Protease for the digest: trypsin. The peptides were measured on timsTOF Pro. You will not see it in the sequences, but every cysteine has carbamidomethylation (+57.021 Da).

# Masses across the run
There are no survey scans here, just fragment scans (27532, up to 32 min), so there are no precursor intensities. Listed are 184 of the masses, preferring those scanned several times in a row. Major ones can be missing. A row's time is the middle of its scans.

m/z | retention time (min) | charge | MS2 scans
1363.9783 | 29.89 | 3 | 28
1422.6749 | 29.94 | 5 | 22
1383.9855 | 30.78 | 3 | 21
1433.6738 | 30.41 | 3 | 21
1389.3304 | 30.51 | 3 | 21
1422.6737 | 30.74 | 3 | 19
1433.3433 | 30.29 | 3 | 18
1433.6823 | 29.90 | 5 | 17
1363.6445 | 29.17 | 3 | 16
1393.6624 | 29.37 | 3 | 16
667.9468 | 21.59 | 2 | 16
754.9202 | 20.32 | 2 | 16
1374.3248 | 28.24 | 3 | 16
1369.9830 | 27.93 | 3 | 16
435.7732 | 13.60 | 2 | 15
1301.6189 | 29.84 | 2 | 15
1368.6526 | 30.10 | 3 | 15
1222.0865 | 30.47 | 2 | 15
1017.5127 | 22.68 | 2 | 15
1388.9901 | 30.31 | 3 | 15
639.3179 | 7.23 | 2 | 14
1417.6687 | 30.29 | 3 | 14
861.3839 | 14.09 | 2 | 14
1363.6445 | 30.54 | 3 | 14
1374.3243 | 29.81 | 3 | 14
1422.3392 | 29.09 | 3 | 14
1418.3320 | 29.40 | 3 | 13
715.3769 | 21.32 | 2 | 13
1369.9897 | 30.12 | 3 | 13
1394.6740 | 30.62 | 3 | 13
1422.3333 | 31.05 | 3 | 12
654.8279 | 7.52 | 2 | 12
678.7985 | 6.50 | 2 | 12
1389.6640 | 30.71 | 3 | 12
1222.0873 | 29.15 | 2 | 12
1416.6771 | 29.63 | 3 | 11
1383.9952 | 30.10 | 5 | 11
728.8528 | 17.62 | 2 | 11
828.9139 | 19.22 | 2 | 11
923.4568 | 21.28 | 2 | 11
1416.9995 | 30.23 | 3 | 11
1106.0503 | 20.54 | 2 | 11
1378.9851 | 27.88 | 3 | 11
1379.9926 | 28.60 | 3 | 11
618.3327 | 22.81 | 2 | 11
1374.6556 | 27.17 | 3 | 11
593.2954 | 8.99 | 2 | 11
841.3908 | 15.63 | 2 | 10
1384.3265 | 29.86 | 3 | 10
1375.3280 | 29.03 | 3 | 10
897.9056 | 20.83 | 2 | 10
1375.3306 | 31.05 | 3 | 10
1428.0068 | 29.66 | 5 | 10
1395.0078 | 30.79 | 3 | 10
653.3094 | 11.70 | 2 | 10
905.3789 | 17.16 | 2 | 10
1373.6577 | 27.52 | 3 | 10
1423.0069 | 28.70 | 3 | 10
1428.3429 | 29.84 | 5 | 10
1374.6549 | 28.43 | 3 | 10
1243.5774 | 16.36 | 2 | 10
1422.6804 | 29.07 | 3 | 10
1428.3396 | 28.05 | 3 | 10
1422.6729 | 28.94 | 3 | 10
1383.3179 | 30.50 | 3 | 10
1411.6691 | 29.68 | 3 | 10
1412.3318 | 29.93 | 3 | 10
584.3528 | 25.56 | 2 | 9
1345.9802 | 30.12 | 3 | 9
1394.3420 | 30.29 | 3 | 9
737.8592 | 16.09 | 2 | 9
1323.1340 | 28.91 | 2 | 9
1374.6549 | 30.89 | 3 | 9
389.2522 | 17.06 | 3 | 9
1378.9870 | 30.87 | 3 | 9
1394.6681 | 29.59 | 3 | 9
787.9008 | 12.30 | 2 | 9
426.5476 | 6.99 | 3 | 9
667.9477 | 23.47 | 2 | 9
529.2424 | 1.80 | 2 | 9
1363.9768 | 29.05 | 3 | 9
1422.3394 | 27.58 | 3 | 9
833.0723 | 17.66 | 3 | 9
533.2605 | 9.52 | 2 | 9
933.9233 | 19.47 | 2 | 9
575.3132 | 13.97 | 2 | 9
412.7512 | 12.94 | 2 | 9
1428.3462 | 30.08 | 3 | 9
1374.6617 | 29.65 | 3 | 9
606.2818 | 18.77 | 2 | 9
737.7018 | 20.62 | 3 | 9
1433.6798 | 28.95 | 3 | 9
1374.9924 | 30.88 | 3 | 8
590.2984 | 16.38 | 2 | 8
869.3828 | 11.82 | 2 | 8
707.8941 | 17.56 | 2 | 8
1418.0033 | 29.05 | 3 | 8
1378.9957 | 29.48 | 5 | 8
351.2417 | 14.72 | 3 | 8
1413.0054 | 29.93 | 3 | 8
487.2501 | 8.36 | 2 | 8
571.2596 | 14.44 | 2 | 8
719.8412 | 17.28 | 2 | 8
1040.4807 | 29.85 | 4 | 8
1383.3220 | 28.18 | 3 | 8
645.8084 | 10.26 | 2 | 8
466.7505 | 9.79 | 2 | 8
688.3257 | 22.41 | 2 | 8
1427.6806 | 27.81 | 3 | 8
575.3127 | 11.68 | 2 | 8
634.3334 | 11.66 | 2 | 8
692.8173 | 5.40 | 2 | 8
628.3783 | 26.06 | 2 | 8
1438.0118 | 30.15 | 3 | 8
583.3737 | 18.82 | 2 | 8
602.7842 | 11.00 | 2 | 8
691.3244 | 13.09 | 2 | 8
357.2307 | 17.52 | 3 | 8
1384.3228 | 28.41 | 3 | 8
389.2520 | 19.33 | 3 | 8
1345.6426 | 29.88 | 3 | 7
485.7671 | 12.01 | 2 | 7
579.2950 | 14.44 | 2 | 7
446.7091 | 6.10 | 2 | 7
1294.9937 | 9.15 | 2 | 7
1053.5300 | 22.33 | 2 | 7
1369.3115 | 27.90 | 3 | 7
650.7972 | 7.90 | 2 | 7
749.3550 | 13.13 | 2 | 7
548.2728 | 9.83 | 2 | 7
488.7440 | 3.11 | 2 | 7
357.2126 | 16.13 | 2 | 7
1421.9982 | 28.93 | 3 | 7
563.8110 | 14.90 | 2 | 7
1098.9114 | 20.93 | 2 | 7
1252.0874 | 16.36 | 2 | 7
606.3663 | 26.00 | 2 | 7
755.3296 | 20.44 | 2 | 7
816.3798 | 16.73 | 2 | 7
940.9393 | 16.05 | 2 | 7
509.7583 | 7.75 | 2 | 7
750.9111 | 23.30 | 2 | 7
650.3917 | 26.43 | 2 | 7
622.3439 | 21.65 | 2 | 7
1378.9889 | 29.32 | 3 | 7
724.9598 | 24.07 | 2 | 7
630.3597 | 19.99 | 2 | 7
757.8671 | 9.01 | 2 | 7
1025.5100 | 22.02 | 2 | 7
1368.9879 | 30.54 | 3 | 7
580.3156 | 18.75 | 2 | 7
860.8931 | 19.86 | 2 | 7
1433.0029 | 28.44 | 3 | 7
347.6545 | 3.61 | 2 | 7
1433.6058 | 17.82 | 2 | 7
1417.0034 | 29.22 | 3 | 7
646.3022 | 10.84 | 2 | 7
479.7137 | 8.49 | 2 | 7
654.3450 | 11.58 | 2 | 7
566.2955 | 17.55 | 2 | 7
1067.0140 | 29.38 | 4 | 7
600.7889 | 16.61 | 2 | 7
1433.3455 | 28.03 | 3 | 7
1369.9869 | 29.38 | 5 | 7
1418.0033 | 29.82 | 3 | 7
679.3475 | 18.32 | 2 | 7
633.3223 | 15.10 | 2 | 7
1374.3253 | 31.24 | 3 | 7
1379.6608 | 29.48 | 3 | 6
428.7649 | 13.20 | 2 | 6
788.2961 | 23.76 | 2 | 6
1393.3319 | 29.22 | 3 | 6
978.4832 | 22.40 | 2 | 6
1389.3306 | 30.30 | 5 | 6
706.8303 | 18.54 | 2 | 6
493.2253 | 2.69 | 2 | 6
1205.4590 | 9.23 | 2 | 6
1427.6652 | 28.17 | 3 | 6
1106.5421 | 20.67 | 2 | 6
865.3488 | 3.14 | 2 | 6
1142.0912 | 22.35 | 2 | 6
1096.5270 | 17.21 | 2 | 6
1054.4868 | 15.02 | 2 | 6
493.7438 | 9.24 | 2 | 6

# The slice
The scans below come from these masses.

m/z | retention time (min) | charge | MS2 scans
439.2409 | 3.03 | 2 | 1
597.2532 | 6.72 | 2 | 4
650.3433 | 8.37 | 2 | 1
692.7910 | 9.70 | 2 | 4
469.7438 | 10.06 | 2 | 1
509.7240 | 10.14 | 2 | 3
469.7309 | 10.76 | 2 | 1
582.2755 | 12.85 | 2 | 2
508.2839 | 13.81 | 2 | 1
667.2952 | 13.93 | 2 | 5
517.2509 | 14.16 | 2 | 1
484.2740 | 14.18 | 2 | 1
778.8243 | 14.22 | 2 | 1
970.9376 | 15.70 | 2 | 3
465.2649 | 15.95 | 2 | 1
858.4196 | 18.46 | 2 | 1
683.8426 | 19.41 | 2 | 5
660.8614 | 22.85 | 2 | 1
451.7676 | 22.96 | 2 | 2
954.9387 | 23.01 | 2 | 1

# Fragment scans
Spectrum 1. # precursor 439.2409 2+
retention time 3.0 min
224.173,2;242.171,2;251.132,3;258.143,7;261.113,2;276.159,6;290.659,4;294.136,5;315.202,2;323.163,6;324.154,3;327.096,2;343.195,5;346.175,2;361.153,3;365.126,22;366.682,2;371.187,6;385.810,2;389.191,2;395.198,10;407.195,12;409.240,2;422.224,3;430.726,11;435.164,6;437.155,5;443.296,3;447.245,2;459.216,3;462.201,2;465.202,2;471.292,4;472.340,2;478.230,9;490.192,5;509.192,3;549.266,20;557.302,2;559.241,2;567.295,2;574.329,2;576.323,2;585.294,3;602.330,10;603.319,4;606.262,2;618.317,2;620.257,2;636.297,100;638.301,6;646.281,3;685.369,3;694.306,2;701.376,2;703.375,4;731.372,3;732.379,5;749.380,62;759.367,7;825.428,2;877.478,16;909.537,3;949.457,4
Likeliest peptide: KISAAMEK, firm
Explained peaks: [(224.173, "b2-H2O"), (258.143, "y2-H2O"), (276.159, "y2"), (343.195, "internal ISAA"), (361.153, "internal SAAM"), (366.682, "y7-NH3²⁺"), (389.191, "y3-H2O"), (407.195, "y3"), (430.726, "precursor-NH3²⁺"), (443.296, "a5"), (471.292, "b5"), (478.230, "y4"), (549.266, "y5"), (585.294, "b6-NH3"), (602.330, "b6"), (636.297, "y6"), (703.375, "a7"), (731.372, "b7"), (749.380, "y7"), (877.478, "precursor")]

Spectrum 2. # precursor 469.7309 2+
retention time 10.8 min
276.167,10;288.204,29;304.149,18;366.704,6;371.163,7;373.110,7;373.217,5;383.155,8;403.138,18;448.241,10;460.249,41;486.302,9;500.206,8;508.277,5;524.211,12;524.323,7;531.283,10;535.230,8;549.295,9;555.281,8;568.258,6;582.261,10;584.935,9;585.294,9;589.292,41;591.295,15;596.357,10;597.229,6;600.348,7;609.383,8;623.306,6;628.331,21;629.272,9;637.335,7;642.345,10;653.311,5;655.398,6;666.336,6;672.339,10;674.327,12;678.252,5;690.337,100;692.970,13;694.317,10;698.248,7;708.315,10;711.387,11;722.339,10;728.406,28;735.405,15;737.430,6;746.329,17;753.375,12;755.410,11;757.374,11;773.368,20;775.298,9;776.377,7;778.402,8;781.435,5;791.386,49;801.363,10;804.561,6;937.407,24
Likeliest peptide: FTTEGDLR, good
Explained peaks: [(288.204, "y2"), (460.249, "y4"), (589.292, "y5"), (690.337, "y6"), (746.329, "b7-H2O"), (773.368, "y7-H2O"), (791.386, "y7")]

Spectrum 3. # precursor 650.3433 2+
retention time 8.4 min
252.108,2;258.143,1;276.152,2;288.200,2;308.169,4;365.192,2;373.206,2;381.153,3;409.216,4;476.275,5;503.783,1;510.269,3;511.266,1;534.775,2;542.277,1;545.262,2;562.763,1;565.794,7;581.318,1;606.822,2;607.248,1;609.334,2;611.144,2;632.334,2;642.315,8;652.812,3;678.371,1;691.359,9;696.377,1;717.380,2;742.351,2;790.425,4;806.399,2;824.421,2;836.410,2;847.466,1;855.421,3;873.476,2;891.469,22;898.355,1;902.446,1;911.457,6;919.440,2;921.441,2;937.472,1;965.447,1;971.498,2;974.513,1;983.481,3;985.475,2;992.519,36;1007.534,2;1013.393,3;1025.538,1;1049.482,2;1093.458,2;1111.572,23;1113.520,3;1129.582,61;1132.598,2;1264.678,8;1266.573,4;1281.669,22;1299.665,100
Likeliest peptide: AVHTTVSQSLEK, firm
Explained peaks: [(258.143, "y2-H2O"), (276.152, "y2"), (308.169, "b3"), (409.216, "b4"), (476.275, "y4"), (510.269, "b5"), (609.334, "b6"), (691.359, "y6"), (696.377, "b7"), (790.425, "y7"), (806.399, "b8-H2O"), (824.421, "b8"), (873.476, "y8-H2O"), (891.469, "y8"), (911.457, "b9"), (974.513, "y9-H2O"), (992.519, "y9"), (1111.572, "y10-H2O"), (1129.582, "y10")]

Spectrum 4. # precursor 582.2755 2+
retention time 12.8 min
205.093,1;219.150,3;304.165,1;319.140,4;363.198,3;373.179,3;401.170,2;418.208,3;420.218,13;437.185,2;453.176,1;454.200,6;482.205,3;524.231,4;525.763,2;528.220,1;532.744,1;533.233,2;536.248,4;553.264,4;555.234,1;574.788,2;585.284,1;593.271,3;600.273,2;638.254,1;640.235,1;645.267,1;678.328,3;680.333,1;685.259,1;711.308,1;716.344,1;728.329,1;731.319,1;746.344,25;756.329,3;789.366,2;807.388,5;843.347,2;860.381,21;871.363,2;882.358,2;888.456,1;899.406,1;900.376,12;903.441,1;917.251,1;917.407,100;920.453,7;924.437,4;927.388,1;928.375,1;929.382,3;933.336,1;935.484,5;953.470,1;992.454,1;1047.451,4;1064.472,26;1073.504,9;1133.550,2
Likeliest peptide: VFGNYYGTSR, firm
Explained peaks: [(219.150, "a2"), (304.165, "b3"), (319.140, "internal FGN"), (363.198, "y3"), (418.208, "b4"), (420.218, "y4"), (482.205, "internal FGNY"), (524.231, "y9-NH3²⁺"), (532.744, "y9²⁺"), (728.329, "y6-H2O"), (746.344, "y6"), (860.381, "y7"), (899.406, "y8-H2O"), (900.376, "y8-NH3"), (917.407, "y8"), (1047.451, "y9-NH3"), (1064.472, "y9")]

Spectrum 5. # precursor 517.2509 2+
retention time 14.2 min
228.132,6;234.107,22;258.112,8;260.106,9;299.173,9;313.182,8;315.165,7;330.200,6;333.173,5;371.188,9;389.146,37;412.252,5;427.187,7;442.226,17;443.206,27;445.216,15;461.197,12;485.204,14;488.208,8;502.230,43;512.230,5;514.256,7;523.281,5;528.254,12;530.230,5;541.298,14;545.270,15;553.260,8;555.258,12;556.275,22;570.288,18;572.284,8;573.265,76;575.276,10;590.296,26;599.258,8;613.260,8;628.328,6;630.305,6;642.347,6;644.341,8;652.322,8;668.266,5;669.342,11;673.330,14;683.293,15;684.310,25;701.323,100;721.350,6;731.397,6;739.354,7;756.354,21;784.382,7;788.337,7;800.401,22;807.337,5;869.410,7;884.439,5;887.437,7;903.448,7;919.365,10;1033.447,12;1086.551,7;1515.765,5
Likeliest peptide: MQELAQVSQ, firm
Explained peaks: [(228.132, "internal QV"), (234.107, "y2"), (260.106, "b2"), (315.165, "y3-H2O"), (333.173, "y3"), (371.188, "internal QEL"), (389.146, "b3"), (412.252, "internal LAQV"), (442.226, "internal QELA"), (485.204, "b4-NH3"), (502.230, "b4"), (514.256, "y5-H2O"), (545.270, "a5"), (555.258, "b5-H2O"), (573.265, "b5"), (628.328, "y6-NH3"), (673.330, "a6"), (684.310, "b6-NH3"), (701.323, "b6"), (800.401, "b7"), (869.410, "b8-H2O"), (884.439, "y8-H2O"), (887.437, "b8")]

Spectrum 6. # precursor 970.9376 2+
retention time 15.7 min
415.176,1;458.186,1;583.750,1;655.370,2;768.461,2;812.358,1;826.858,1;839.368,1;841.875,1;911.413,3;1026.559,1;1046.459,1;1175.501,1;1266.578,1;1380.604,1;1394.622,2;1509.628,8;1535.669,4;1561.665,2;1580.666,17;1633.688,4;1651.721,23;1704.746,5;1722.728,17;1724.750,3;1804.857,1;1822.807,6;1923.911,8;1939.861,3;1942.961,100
Likeliest peptide: ADDIAQTHADQVDEAAAVT, good
Explained peaks: [(415.176, "b4"), (458.186, "internal DQVD"), (583.750, "b11²⁺"), (911.413, "b18²⁺"), (1380.604, "b13"), (1509.628, "b14"), (1580.666, "b15"), (1633.688, "b16-H2O"), (1651.721, "b16"), (1704.746, "b17-H2O"), (1722.728, "b17")]

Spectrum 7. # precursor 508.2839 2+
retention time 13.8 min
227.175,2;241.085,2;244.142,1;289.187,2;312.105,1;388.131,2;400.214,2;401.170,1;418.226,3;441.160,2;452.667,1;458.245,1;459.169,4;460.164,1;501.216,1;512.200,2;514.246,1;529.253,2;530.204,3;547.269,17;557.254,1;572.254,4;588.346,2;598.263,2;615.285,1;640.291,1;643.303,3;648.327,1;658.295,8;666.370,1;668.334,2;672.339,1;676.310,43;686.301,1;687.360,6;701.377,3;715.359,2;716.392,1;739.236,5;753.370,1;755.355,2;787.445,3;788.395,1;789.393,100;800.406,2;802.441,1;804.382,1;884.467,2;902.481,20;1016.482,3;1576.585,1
Likeliest peptide: LLIEEEAAK, firm
Explained peaks: [(227.175, "b2"), (289.187, "y3"), (388.131, "internal EEE"), (400.214, "y4-H2O"), (418.226, "y4"), (459.169, "internal EEEA"), (501.216, "internal IEEE"), (529.253, "y5-H2O"), (547.269, "y5"), (658.295, "y6-H2O"), (676.310, "y6"), (789.393, "y7"), (884.467, "y8-H2O"), (902.481, "y8")]

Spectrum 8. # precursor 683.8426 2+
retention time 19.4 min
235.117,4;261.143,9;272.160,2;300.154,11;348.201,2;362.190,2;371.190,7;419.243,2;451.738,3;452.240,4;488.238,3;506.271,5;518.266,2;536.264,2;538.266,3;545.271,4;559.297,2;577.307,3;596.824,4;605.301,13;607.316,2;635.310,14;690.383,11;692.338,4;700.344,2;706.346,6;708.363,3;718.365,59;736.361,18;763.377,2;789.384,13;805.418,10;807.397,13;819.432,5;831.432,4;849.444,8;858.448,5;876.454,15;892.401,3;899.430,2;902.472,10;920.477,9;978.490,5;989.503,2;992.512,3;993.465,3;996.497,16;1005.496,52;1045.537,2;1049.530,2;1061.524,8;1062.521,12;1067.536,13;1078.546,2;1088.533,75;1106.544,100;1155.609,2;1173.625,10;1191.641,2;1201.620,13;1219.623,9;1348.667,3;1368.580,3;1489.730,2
Likeliest peptide: DALAPHISAETIE, tentative / DALAPHISAETLE, tentative
Explained peaks (best match): [(235.117, "internal PH"), (261.143, "y2"), (272.160, "a3"), (300.154, "b3"), (348.201, "internal PHI"), (362.190, "y3"), (371.190, "b4"), (506.271, "internal PHISA"), (577.307, "a6"), (605.301, "b6"), (635.310, "internal PHISAE"), (805.418, "b8"), (858.448, "b9-H2O"), (876.454, "b9"), (978.490, "y9-H2O"), (996.497, "y9"), (1005.496, "b10"), (1049.530, "y10-H2O"), (1067.536, "y10"), (1078.546, "a11"), (1088.533, "b11-H2O"), (1106.544, "b11"), (1201.620, "b12-H2O"), (1219.623, "b12")]

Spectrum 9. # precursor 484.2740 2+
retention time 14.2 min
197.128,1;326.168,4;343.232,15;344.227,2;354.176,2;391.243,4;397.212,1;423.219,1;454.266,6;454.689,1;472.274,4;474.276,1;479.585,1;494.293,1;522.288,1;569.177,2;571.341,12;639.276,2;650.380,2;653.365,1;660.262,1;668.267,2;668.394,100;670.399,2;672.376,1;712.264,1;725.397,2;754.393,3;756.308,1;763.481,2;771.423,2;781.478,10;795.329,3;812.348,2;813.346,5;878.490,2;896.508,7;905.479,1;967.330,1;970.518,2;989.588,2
Likeliest peptide: ADLPVEPVK, firm
Explained peaks: [(197.128, "internal PV"), (326.168, "internal DLP"), (343.232, "y3"), (391.243, "y7²⁺"), (423.219, "internal PVEP"), (454.266, "y4-H2O"), (472.274, "y4"), (522.288, "internal PVEPV"), (571.341, "y5"), (650.380, "y6-H2O"), (668.394, "y6"), (781.478, "y7"), (878.490, "y8-H2O"), (896.508, "y8")]

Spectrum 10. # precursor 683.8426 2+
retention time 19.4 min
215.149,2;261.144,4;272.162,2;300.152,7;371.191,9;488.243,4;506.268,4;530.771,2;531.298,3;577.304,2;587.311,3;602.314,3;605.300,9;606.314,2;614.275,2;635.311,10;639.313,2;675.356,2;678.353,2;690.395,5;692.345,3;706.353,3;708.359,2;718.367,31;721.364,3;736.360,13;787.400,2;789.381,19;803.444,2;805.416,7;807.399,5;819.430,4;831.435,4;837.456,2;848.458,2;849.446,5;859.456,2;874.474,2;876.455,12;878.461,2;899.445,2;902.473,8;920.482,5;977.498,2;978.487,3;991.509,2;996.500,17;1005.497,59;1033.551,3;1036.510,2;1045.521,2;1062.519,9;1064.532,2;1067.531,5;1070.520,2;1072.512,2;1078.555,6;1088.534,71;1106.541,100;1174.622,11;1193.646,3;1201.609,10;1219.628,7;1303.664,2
Likeliest peptide: DALAPHISAETIE, tentative / DALAPHISAETLE, tentative
Explained peaks (best match): [(261.144, "y2"), (272.162, "a3"), (300.152, "b3"), (371.191, "b4"), (506.268, "internal PHISA"), (577.304, "a6"), (605.300, "b6"), (635.311, "internal PHISAE"), (787.400, "b8-H2O"), (805.416, "b8"), (848.458, "a9"), (876.455, "b9"), (899.445, "y8"), (977.498, "a10"), (978.487, "y9-H2O"), (996.500, "y9"), (1005.497, "b10"), (1067.531, "y10"), (1078.555, "a11"), (1088.534, "b11-H2O"), (1106.541, "b11"), (1201.609, "b12-H2O"), (1219.628, "b12")]

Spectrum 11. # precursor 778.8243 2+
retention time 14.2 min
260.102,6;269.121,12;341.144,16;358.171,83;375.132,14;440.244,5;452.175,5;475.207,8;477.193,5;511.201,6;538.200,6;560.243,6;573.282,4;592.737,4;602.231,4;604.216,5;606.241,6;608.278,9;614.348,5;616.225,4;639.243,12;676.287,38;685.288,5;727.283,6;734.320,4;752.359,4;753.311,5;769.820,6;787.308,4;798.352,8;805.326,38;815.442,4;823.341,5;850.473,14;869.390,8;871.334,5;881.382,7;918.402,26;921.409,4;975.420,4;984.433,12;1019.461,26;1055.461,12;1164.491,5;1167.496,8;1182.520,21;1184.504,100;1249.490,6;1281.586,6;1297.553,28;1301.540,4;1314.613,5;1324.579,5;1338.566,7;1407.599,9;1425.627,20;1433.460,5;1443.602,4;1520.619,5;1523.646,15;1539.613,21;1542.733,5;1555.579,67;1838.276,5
Likeliest peptide: MQDYTLEAEEGRD, firm
Explained peaks: [(260.102, "b2"), (375.132, "b3"), (538.200, "b4"), (639.243, "b5"), (676.287, "y6"), (734.320, "b6-H2O"), (769.820, "precursor-H2O²⁺"), (787.308, "y7-H2O"), (805.326, "y7"), (881.382, "b7"), (918.402, "y8"), (1019.461, "y9"), (1182.520, "y10"), (1249.490, "b11-H2O"), (1297.553, "y11"), (1407.599, "y12-H2O"), (1425.627, "y12")]

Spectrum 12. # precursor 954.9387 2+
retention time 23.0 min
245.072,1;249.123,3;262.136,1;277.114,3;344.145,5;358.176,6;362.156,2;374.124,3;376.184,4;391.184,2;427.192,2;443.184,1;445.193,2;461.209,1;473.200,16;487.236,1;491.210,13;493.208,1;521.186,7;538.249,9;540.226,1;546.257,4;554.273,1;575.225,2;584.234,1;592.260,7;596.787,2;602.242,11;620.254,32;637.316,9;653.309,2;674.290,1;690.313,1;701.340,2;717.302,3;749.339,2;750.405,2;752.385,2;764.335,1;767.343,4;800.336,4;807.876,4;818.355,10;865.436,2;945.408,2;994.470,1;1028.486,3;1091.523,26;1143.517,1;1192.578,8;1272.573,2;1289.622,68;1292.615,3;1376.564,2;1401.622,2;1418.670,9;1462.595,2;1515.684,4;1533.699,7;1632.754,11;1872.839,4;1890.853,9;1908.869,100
Likeliest peptide: EFVDEPTPEDIVFEDK, firm
Explained peaks: [(249.123, "a2"), (262.136, "y2"), (277.114, "b2"), (344.145, "internal VDE"), (358.176, "b3-H2O"), (376.184, "b3"), (391.184, "y3"), (473.200, "b4-H2O"), (491.210, "b4"), (538.249, "y4"), (540.226, "internal PTPED"), (546.257, "y9²⁺"), (592.260, "a5"), (596.787, "y10²⁺"), (602.242, "b5-H2O"), (620.254, "b5"), (637.316, "y5"), (653.309, "internal PTPEDI"), (717.302, "b6"), (750.405, "y6"), (767.343, "y13²⁺"), (800.336, "b7-H2O"), (807.876, "y14-H2O²⁺"), (818.355, "b7"), (865.436, "y7"), (994.470, "y8"), (1091.523, "y9"), (1192.578, "y10"), (1272.573, "b11"), (1289.622, "y11"), (1401.622, "y12-NH3"), (1418.670, "y12"), (1515.684, "y13-H2O"), (1533.699, "y13"), (1632.754, "y14"), (1908.869, "precursor")]

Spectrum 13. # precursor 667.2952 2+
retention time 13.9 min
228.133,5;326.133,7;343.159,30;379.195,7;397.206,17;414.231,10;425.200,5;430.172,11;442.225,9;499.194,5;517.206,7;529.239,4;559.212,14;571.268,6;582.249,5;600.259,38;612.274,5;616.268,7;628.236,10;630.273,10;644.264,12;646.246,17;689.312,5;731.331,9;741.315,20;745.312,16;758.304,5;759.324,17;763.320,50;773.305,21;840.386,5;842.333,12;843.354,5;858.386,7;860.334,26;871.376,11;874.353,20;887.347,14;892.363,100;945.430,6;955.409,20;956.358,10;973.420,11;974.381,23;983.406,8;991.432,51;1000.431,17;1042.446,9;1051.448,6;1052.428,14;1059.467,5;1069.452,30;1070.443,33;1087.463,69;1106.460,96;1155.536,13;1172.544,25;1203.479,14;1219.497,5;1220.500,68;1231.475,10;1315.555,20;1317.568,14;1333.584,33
Likeliest peptide: LNDVEYHESID, firm
Explained peaks: [(228.133, "b2"), (326.133, "b3-NH3"), (343.159, "b3"), (414.231, "a4"), (425.200, "b4-NH3"), (430.172, "internal EYH"), (442.225, "b4"), (529.239, "internal VEYH"), (559.212, "internal EYHE"), (571.268, "b5"), (582.249, "y5-H2O"), (600.259, "y5"), (745.312, "y6-H2O"), (763.320, "y6"), (874.353, "y7-H2O"), (892.363, "y7"), (973.420, "y8-H2O"), (983.406, "b8-NH3"), (991.432, "y8"), (1000.431, "b8"), (1059.467, "a9"), (1069.452, "b9-H2O"), (1070.443, "b9-NH3"), (1087.463, "b9"), (1106.460, "y9"), (1203.479, "y10-NH3"), (1220.500, "y10"), (1333.584, "precursor")]

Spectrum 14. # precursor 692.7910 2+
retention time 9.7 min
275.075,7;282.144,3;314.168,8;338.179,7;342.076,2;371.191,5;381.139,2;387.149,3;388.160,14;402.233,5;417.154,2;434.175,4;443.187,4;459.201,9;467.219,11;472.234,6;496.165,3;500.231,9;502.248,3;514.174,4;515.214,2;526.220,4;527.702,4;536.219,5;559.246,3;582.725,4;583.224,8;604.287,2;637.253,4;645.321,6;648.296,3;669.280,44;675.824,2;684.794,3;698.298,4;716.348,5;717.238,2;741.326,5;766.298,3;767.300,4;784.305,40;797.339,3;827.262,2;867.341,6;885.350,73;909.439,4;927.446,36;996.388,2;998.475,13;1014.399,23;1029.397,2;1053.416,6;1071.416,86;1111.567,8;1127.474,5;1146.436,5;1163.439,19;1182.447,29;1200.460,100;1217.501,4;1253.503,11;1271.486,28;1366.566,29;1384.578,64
Likeliest peptide: LAEGETDSDEYR, firm
Explained peaks: [(314.168, "b3"), (338.179, "y2"), (371.191, "b4"), (387.149, "internal AEGE"), (434.175, "y7-H2O²⁺"), (443.187, "y7²⁺"), (467.219, "y3"), (472.234, "a5"), (500.231, "b5"), (527.702, "y9-NH3²⁺"), (536.219, "y9²⁺"), (669.280, "y5"), (698.298, "b7-H2O"), (766.298, "y6-H2O"), (784.305, "y6"), (867.341, "y7-H2O"), (885.350, "y7"), (996.388, "y8-H2O"), (1014.399, "y8"), (1029.397, "b10-H2O"), (1053.416, "y9-H2O"), (1071.416, "y9"), (1182.447, "y10-H2O"), (1200.460, "y10"), (1253.503, "y11-H2O"), (1271.486, "y11"), (1384.578, "precursor")]

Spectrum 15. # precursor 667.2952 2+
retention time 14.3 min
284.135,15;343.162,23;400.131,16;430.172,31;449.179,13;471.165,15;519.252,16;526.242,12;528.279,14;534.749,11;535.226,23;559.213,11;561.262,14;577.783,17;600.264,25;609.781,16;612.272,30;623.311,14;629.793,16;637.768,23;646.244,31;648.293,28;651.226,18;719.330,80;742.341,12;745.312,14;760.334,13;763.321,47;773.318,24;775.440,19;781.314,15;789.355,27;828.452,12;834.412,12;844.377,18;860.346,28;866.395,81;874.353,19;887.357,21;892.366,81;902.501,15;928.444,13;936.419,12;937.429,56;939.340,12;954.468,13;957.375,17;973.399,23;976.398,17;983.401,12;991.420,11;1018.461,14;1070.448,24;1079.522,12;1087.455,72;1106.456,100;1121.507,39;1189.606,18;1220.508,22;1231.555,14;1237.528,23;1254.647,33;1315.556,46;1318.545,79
The same precursor as scan 13 and at about the same time. The peaks in common include scan 13's b3, b9, y5, y6, y7, y8, y9 and y10.
Likeliest peptide: LNDVEYHESID, firm
Explained peaks: [(343.162, "b3"), (430.172, "internal EYH"), (535.226, "b9-H2O²⁺"), (559.213, "internal EYHE"), (600.264, "y5"), (745.312, "y6-H2O"), (763.321, "y6"), (874.353, "y7-H2O"), (892.366, "y7"), (983.401, "b8-NH3"), (991.420, "y8"), (1070.448, "b9-NH3"), (1087.455, "b9"), (1106.456, "y9"), (1220.508, "y10")]

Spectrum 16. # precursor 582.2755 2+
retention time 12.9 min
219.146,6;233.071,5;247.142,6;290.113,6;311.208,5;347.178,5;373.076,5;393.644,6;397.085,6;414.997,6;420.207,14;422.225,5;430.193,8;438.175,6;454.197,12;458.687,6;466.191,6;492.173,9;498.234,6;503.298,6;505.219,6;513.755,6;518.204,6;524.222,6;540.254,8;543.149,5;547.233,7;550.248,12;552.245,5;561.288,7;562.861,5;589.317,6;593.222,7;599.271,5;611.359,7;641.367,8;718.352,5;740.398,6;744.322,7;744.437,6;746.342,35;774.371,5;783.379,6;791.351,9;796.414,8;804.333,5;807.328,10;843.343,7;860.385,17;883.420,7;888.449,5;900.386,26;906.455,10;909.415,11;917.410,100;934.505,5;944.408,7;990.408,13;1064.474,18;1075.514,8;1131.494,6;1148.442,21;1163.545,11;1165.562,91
The same precursor as scan 4 and at about the same time. Shared peaks include that scan's y6, y7, y8 and y9.
Likeliest peptide: VFGNYYGTSR, firm
Explained peaks: [(219.146, "a2"), (247.142, "b2"), (524.222, "y9-NH3²⁺"), (744.322, "b6"), (746.342, "y6"), (860.385, "y7"), (900.386, "y8-NH3"), (917.410, "y8"), (1064.474, "y9"), (1163.545, "precursor")]

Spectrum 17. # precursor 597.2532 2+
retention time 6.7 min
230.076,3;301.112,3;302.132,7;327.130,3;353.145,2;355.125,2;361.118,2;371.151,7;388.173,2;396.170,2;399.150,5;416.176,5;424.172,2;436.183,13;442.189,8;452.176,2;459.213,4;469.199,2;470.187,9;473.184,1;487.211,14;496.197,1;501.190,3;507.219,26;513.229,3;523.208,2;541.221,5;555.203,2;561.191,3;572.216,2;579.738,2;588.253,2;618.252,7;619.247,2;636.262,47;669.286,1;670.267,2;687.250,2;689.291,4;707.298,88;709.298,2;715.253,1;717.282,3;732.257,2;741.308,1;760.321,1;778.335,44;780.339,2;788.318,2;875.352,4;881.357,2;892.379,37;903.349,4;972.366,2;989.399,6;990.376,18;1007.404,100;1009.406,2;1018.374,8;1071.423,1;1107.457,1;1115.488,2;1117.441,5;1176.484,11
Likeliest peptide: SVDNAAEACEK, firm
Explained peaks: [(230.076, "internal DN"), (301.112, "internal DNA"), (302.132, "b3"), (361.118, "internal EAC"), (399.150, "b4-NH3"), (416.176, "b4"), (436.183, "y3"), (459.213, "a5"), (469.199, "b5-H2O"), (470.187, "b5-NH3"), (487.211, "b5"), (507.219, "y4"), (541.221, "b6-NH3"), (588.253, "precursor-H2O²⁺"), (618.252, "y5-H2O"), (636.262, "y5"), (669.286, "b7-H2O"), (670.267, "b7-NH3"), (689.291, "y6-H2O"), (707.298, "y6"), (760.321, "y7-H2O"), (778.335, "y7"), (875.352, "y8-NH3"), (892.379, "y8"), (989.399, "y9-H2O"), (990.376, "y9-NH3"), (1007.404, "y9")]

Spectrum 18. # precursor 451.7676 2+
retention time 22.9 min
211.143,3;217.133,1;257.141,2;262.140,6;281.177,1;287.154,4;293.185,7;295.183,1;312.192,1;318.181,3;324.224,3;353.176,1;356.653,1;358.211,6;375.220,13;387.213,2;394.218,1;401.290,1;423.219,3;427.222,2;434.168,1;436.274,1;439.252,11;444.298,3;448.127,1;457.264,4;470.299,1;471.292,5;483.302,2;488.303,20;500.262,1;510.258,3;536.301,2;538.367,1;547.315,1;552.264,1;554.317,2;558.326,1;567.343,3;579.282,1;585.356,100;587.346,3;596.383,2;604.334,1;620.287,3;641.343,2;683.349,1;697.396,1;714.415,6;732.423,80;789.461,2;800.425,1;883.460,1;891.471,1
Likeliest peptide: GIFPLLDK, firm
Explained peaks: [(211.143, "internal PL"), (262.140, "y2"), (293.185, "y5²⁺"), (318.181, "b3"), (324.224, "internal PLL"), (358.211, "internal IFP"), (375.220, "y3"), (439.252, "internal PLLD"), (470.299, "y4-H2O"), (471.292, "internal IFPL"), (488.303, "y4"), (567.343, "y5-H2O"), (585.356, "y5"), (714.415, "y6-H2O"), (732.423, "y6")]

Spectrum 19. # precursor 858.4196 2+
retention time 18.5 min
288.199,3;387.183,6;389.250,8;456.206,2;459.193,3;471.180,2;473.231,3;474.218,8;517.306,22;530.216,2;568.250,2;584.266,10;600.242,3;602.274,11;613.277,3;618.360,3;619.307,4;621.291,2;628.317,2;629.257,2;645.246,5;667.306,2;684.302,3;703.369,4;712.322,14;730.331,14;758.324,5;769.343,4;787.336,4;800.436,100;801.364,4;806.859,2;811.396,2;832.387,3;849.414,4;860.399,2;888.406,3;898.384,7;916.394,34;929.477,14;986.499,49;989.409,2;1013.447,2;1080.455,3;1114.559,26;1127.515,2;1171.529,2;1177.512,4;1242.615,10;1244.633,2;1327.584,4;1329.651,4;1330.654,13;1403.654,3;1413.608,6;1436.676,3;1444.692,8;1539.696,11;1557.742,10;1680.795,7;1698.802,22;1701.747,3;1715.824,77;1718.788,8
Likeliest peptide: SALDSQQGEPWQTIR, firm
Explained peaks: [(288.199, "y2"), (387.183, "b4"), (389.250, "y3"), (456.206, "b5-H2O"), (474.218, "b5"), (517.306, "y4"), (584.266, "b6-H2O"), (602.274, "b6"), (712.322, "b7-H2O"), (730.331, "b7"), (769.343, "b8-H2O"), (800.436, "y6"), (849.414, "precursor-H2O²⁺"), (888.406, "a9"), (898.384, "b9-H2O"), (916.394, "b9"), (929.477, "y7"), (986.499, "y8"), (1013.447, "b10"), (1114.559, "y9"), (1242.615, "y10"), (1327.584, "b12"), (1329.651, "y11"), (1557.742, "y13"), (1715.824, "precursor")]

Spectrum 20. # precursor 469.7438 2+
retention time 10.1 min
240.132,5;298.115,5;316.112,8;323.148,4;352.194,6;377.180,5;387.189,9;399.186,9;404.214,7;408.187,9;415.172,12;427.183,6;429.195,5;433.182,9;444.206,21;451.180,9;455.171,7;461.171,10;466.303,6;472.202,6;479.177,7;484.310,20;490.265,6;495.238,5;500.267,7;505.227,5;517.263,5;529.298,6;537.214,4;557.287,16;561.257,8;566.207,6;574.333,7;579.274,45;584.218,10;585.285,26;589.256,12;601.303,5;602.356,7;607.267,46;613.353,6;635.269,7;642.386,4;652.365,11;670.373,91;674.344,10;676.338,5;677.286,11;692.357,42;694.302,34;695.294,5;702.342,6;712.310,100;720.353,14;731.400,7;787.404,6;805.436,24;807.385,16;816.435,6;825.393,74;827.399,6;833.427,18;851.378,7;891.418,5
Likeliest peptide: LLKEEGYS, firm
Explained peaks: [(316.112, "internal EEG"), (444.206, "internal KEEG"), (455.171, "y4"), (466.303, "b4-H2O"), (479.177, "internal EEGY"), (484.310, "b4"), (500.267, "internal LKEE"), (566.207, "y5-H2O"), (584.218, "y5"), (613.353, "b5"), (652.365, "b6-H2O"), (670.373, "b6"), (694.302, "y6-H2O"), (712.310, "y6"), (805.436, "a7"), (807.385, "y7-H2O"), (825.393, "y7"), (833.427, "b7")]

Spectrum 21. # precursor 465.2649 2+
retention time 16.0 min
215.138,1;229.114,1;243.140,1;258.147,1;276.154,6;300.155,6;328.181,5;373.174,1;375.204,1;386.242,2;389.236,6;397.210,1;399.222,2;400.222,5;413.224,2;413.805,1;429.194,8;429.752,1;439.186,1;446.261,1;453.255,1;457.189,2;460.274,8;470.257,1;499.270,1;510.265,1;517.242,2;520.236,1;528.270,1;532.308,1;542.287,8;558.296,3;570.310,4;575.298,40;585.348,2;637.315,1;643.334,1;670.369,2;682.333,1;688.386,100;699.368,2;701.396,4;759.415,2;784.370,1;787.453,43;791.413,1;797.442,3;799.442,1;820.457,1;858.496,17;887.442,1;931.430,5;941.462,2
Likeliest peptide: AAVLDALEK, firm
Explained peaks: [(258.147, "y2-H2O"), (276.154, "y2"), (300.155, "internal LDA"), (389.236, "y3"), (399.222, "internal AVLD"), (429.194, "internal DALE"), (429.752, "y8²⁺"), (460.274, "y4"), (470.257, "b5"), (575.298, "y5"), (670.369, "y6-H2O"), (688.386, "y6"), (787.453, "y7"), (858.496, "y8")]

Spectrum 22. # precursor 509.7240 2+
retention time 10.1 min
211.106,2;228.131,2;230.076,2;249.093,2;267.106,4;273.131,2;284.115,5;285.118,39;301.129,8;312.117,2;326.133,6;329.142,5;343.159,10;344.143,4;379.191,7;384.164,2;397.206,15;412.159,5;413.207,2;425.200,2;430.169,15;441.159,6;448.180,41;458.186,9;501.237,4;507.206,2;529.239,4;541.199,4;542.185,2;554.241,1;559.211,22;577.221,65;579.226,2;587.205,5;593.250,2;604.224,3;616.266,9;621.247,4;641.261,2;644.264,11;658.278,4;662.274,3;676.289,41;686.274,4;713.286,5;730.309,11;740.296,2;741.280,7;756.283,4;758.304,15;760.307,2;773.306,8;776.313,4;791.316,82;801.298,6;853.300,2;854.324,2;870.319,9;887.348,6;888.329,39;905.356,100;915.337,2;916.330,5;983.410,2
Against scan 13, the neutral mass is about 315.14 Da lighter. Recurring here: scan 13's b2 and b3. Moved by the same mass: scan 13's y5 to 285.118 (y2 here), y6 to 448.180 (y3 here), y7 to 577.221 (y4 here), y8 to 676.289 (y5 here), y9 to 791.316 (y6 here).
Likeliest peptide: LNDVEYHE, firm
Explained peaks: [(211.106, "b2-NH3"), (228.131, "b2"), (230.076, "internal ND"), (267.106, "y2-H2O"), (273.131, "internal YH-CO"), (285.118, "y2"), (301.129, "internal YH"), (326.133, "b3-NH3"), (329.142, "internal NDV"), (343.159, "b3"), (344.143, "internal DVE"), (425.200, "b4-NH3"), (430.169, "y3-H2O"), (448.180, "y3"), (458.186, "internal NDVE"), (507.206, "internal DVEY"), (529.239, "internal VEYH"), (554.241, "b5-NH3"), (559.211, "y4-H2O"), (577.221, "y4"), (658.278, "y5-H2O"), (676.289, "y5"), (773.306, "y6-H2O"), (791.316, "y6"), (887.348, "y7-H2O"), (888.329, "y7-NH3"), (905.356, "y7")]

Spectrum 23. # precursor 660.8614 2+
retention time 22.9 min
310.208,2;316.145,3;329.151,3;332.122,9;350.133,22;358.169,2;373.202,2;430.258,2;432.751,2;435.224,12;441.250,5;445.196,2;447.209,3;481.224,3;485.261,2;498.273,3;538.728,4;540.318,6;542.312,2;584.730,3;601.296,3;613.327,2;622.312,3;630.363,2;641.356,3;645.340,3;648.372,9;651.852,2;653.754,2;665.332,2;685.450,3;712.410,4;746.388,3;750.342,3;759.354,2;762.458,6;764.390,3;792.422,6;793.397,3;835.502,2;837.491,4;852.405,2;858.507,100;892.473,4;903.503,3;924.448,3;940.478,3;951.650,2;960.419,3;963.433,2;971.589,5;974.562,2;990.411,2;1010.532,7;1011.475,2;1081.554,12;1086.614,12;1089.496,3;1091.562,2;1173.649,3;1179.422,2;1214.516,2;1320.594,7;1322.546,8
Likeliest peptide: FSDIPIVMVTAK, good
Explained peaks: [(332.122, "b3-H2O"), (350.133, "b3"), (441.250, "internal PIVM"), (540.318, "internal PIVMV"), (630.363, "y6-H2O"), (648.372, "y6"), (651.852, "precursor-H2O²⁺"), (858.507, "y8"), (971.589, "y9"), (1086.614, "y10"), (1173.649, "y11")]

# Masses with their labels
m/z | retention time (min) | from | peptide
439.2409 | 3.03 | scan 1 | KISAAMEK
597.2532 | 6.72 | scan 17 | SVDNAAEACEK
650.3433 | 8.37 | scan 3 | AVHTTVSQSLEK
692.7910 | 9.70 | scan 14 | LAEGETDSDEYR
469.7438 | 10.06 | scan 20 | LLKEEGYS
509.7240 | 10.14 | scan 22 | LNDVEYHE
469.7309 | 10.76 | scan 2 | FTTEGDLR
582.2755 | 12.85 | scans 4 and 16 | VFGNYYGTSR
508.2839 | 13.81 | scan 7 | LLIEEEAAK
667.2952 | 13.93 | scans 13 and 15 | LNDVEYHESID
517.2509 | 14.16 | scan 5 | MQELAQVSQ
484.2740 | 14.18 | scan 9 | ADLPVEPVK
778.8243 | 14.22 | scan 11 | MQDYTLEAEEGRD
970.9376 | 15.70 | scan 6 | ADDIAQTHADQVDEAAAVT
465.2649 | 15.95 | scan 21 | AAVLDALEK
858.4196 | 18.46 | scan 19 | SALDSQQGEPWQTIR
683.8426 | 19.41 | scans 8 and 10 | DALAPHISAETIE (I or L uncertain)
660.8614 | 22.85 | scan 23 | FSDIPIVMVTAK
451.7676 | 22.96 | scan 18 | GIFPLLDK
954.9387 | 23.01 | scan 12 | EFVDEPTPEDIVFEDK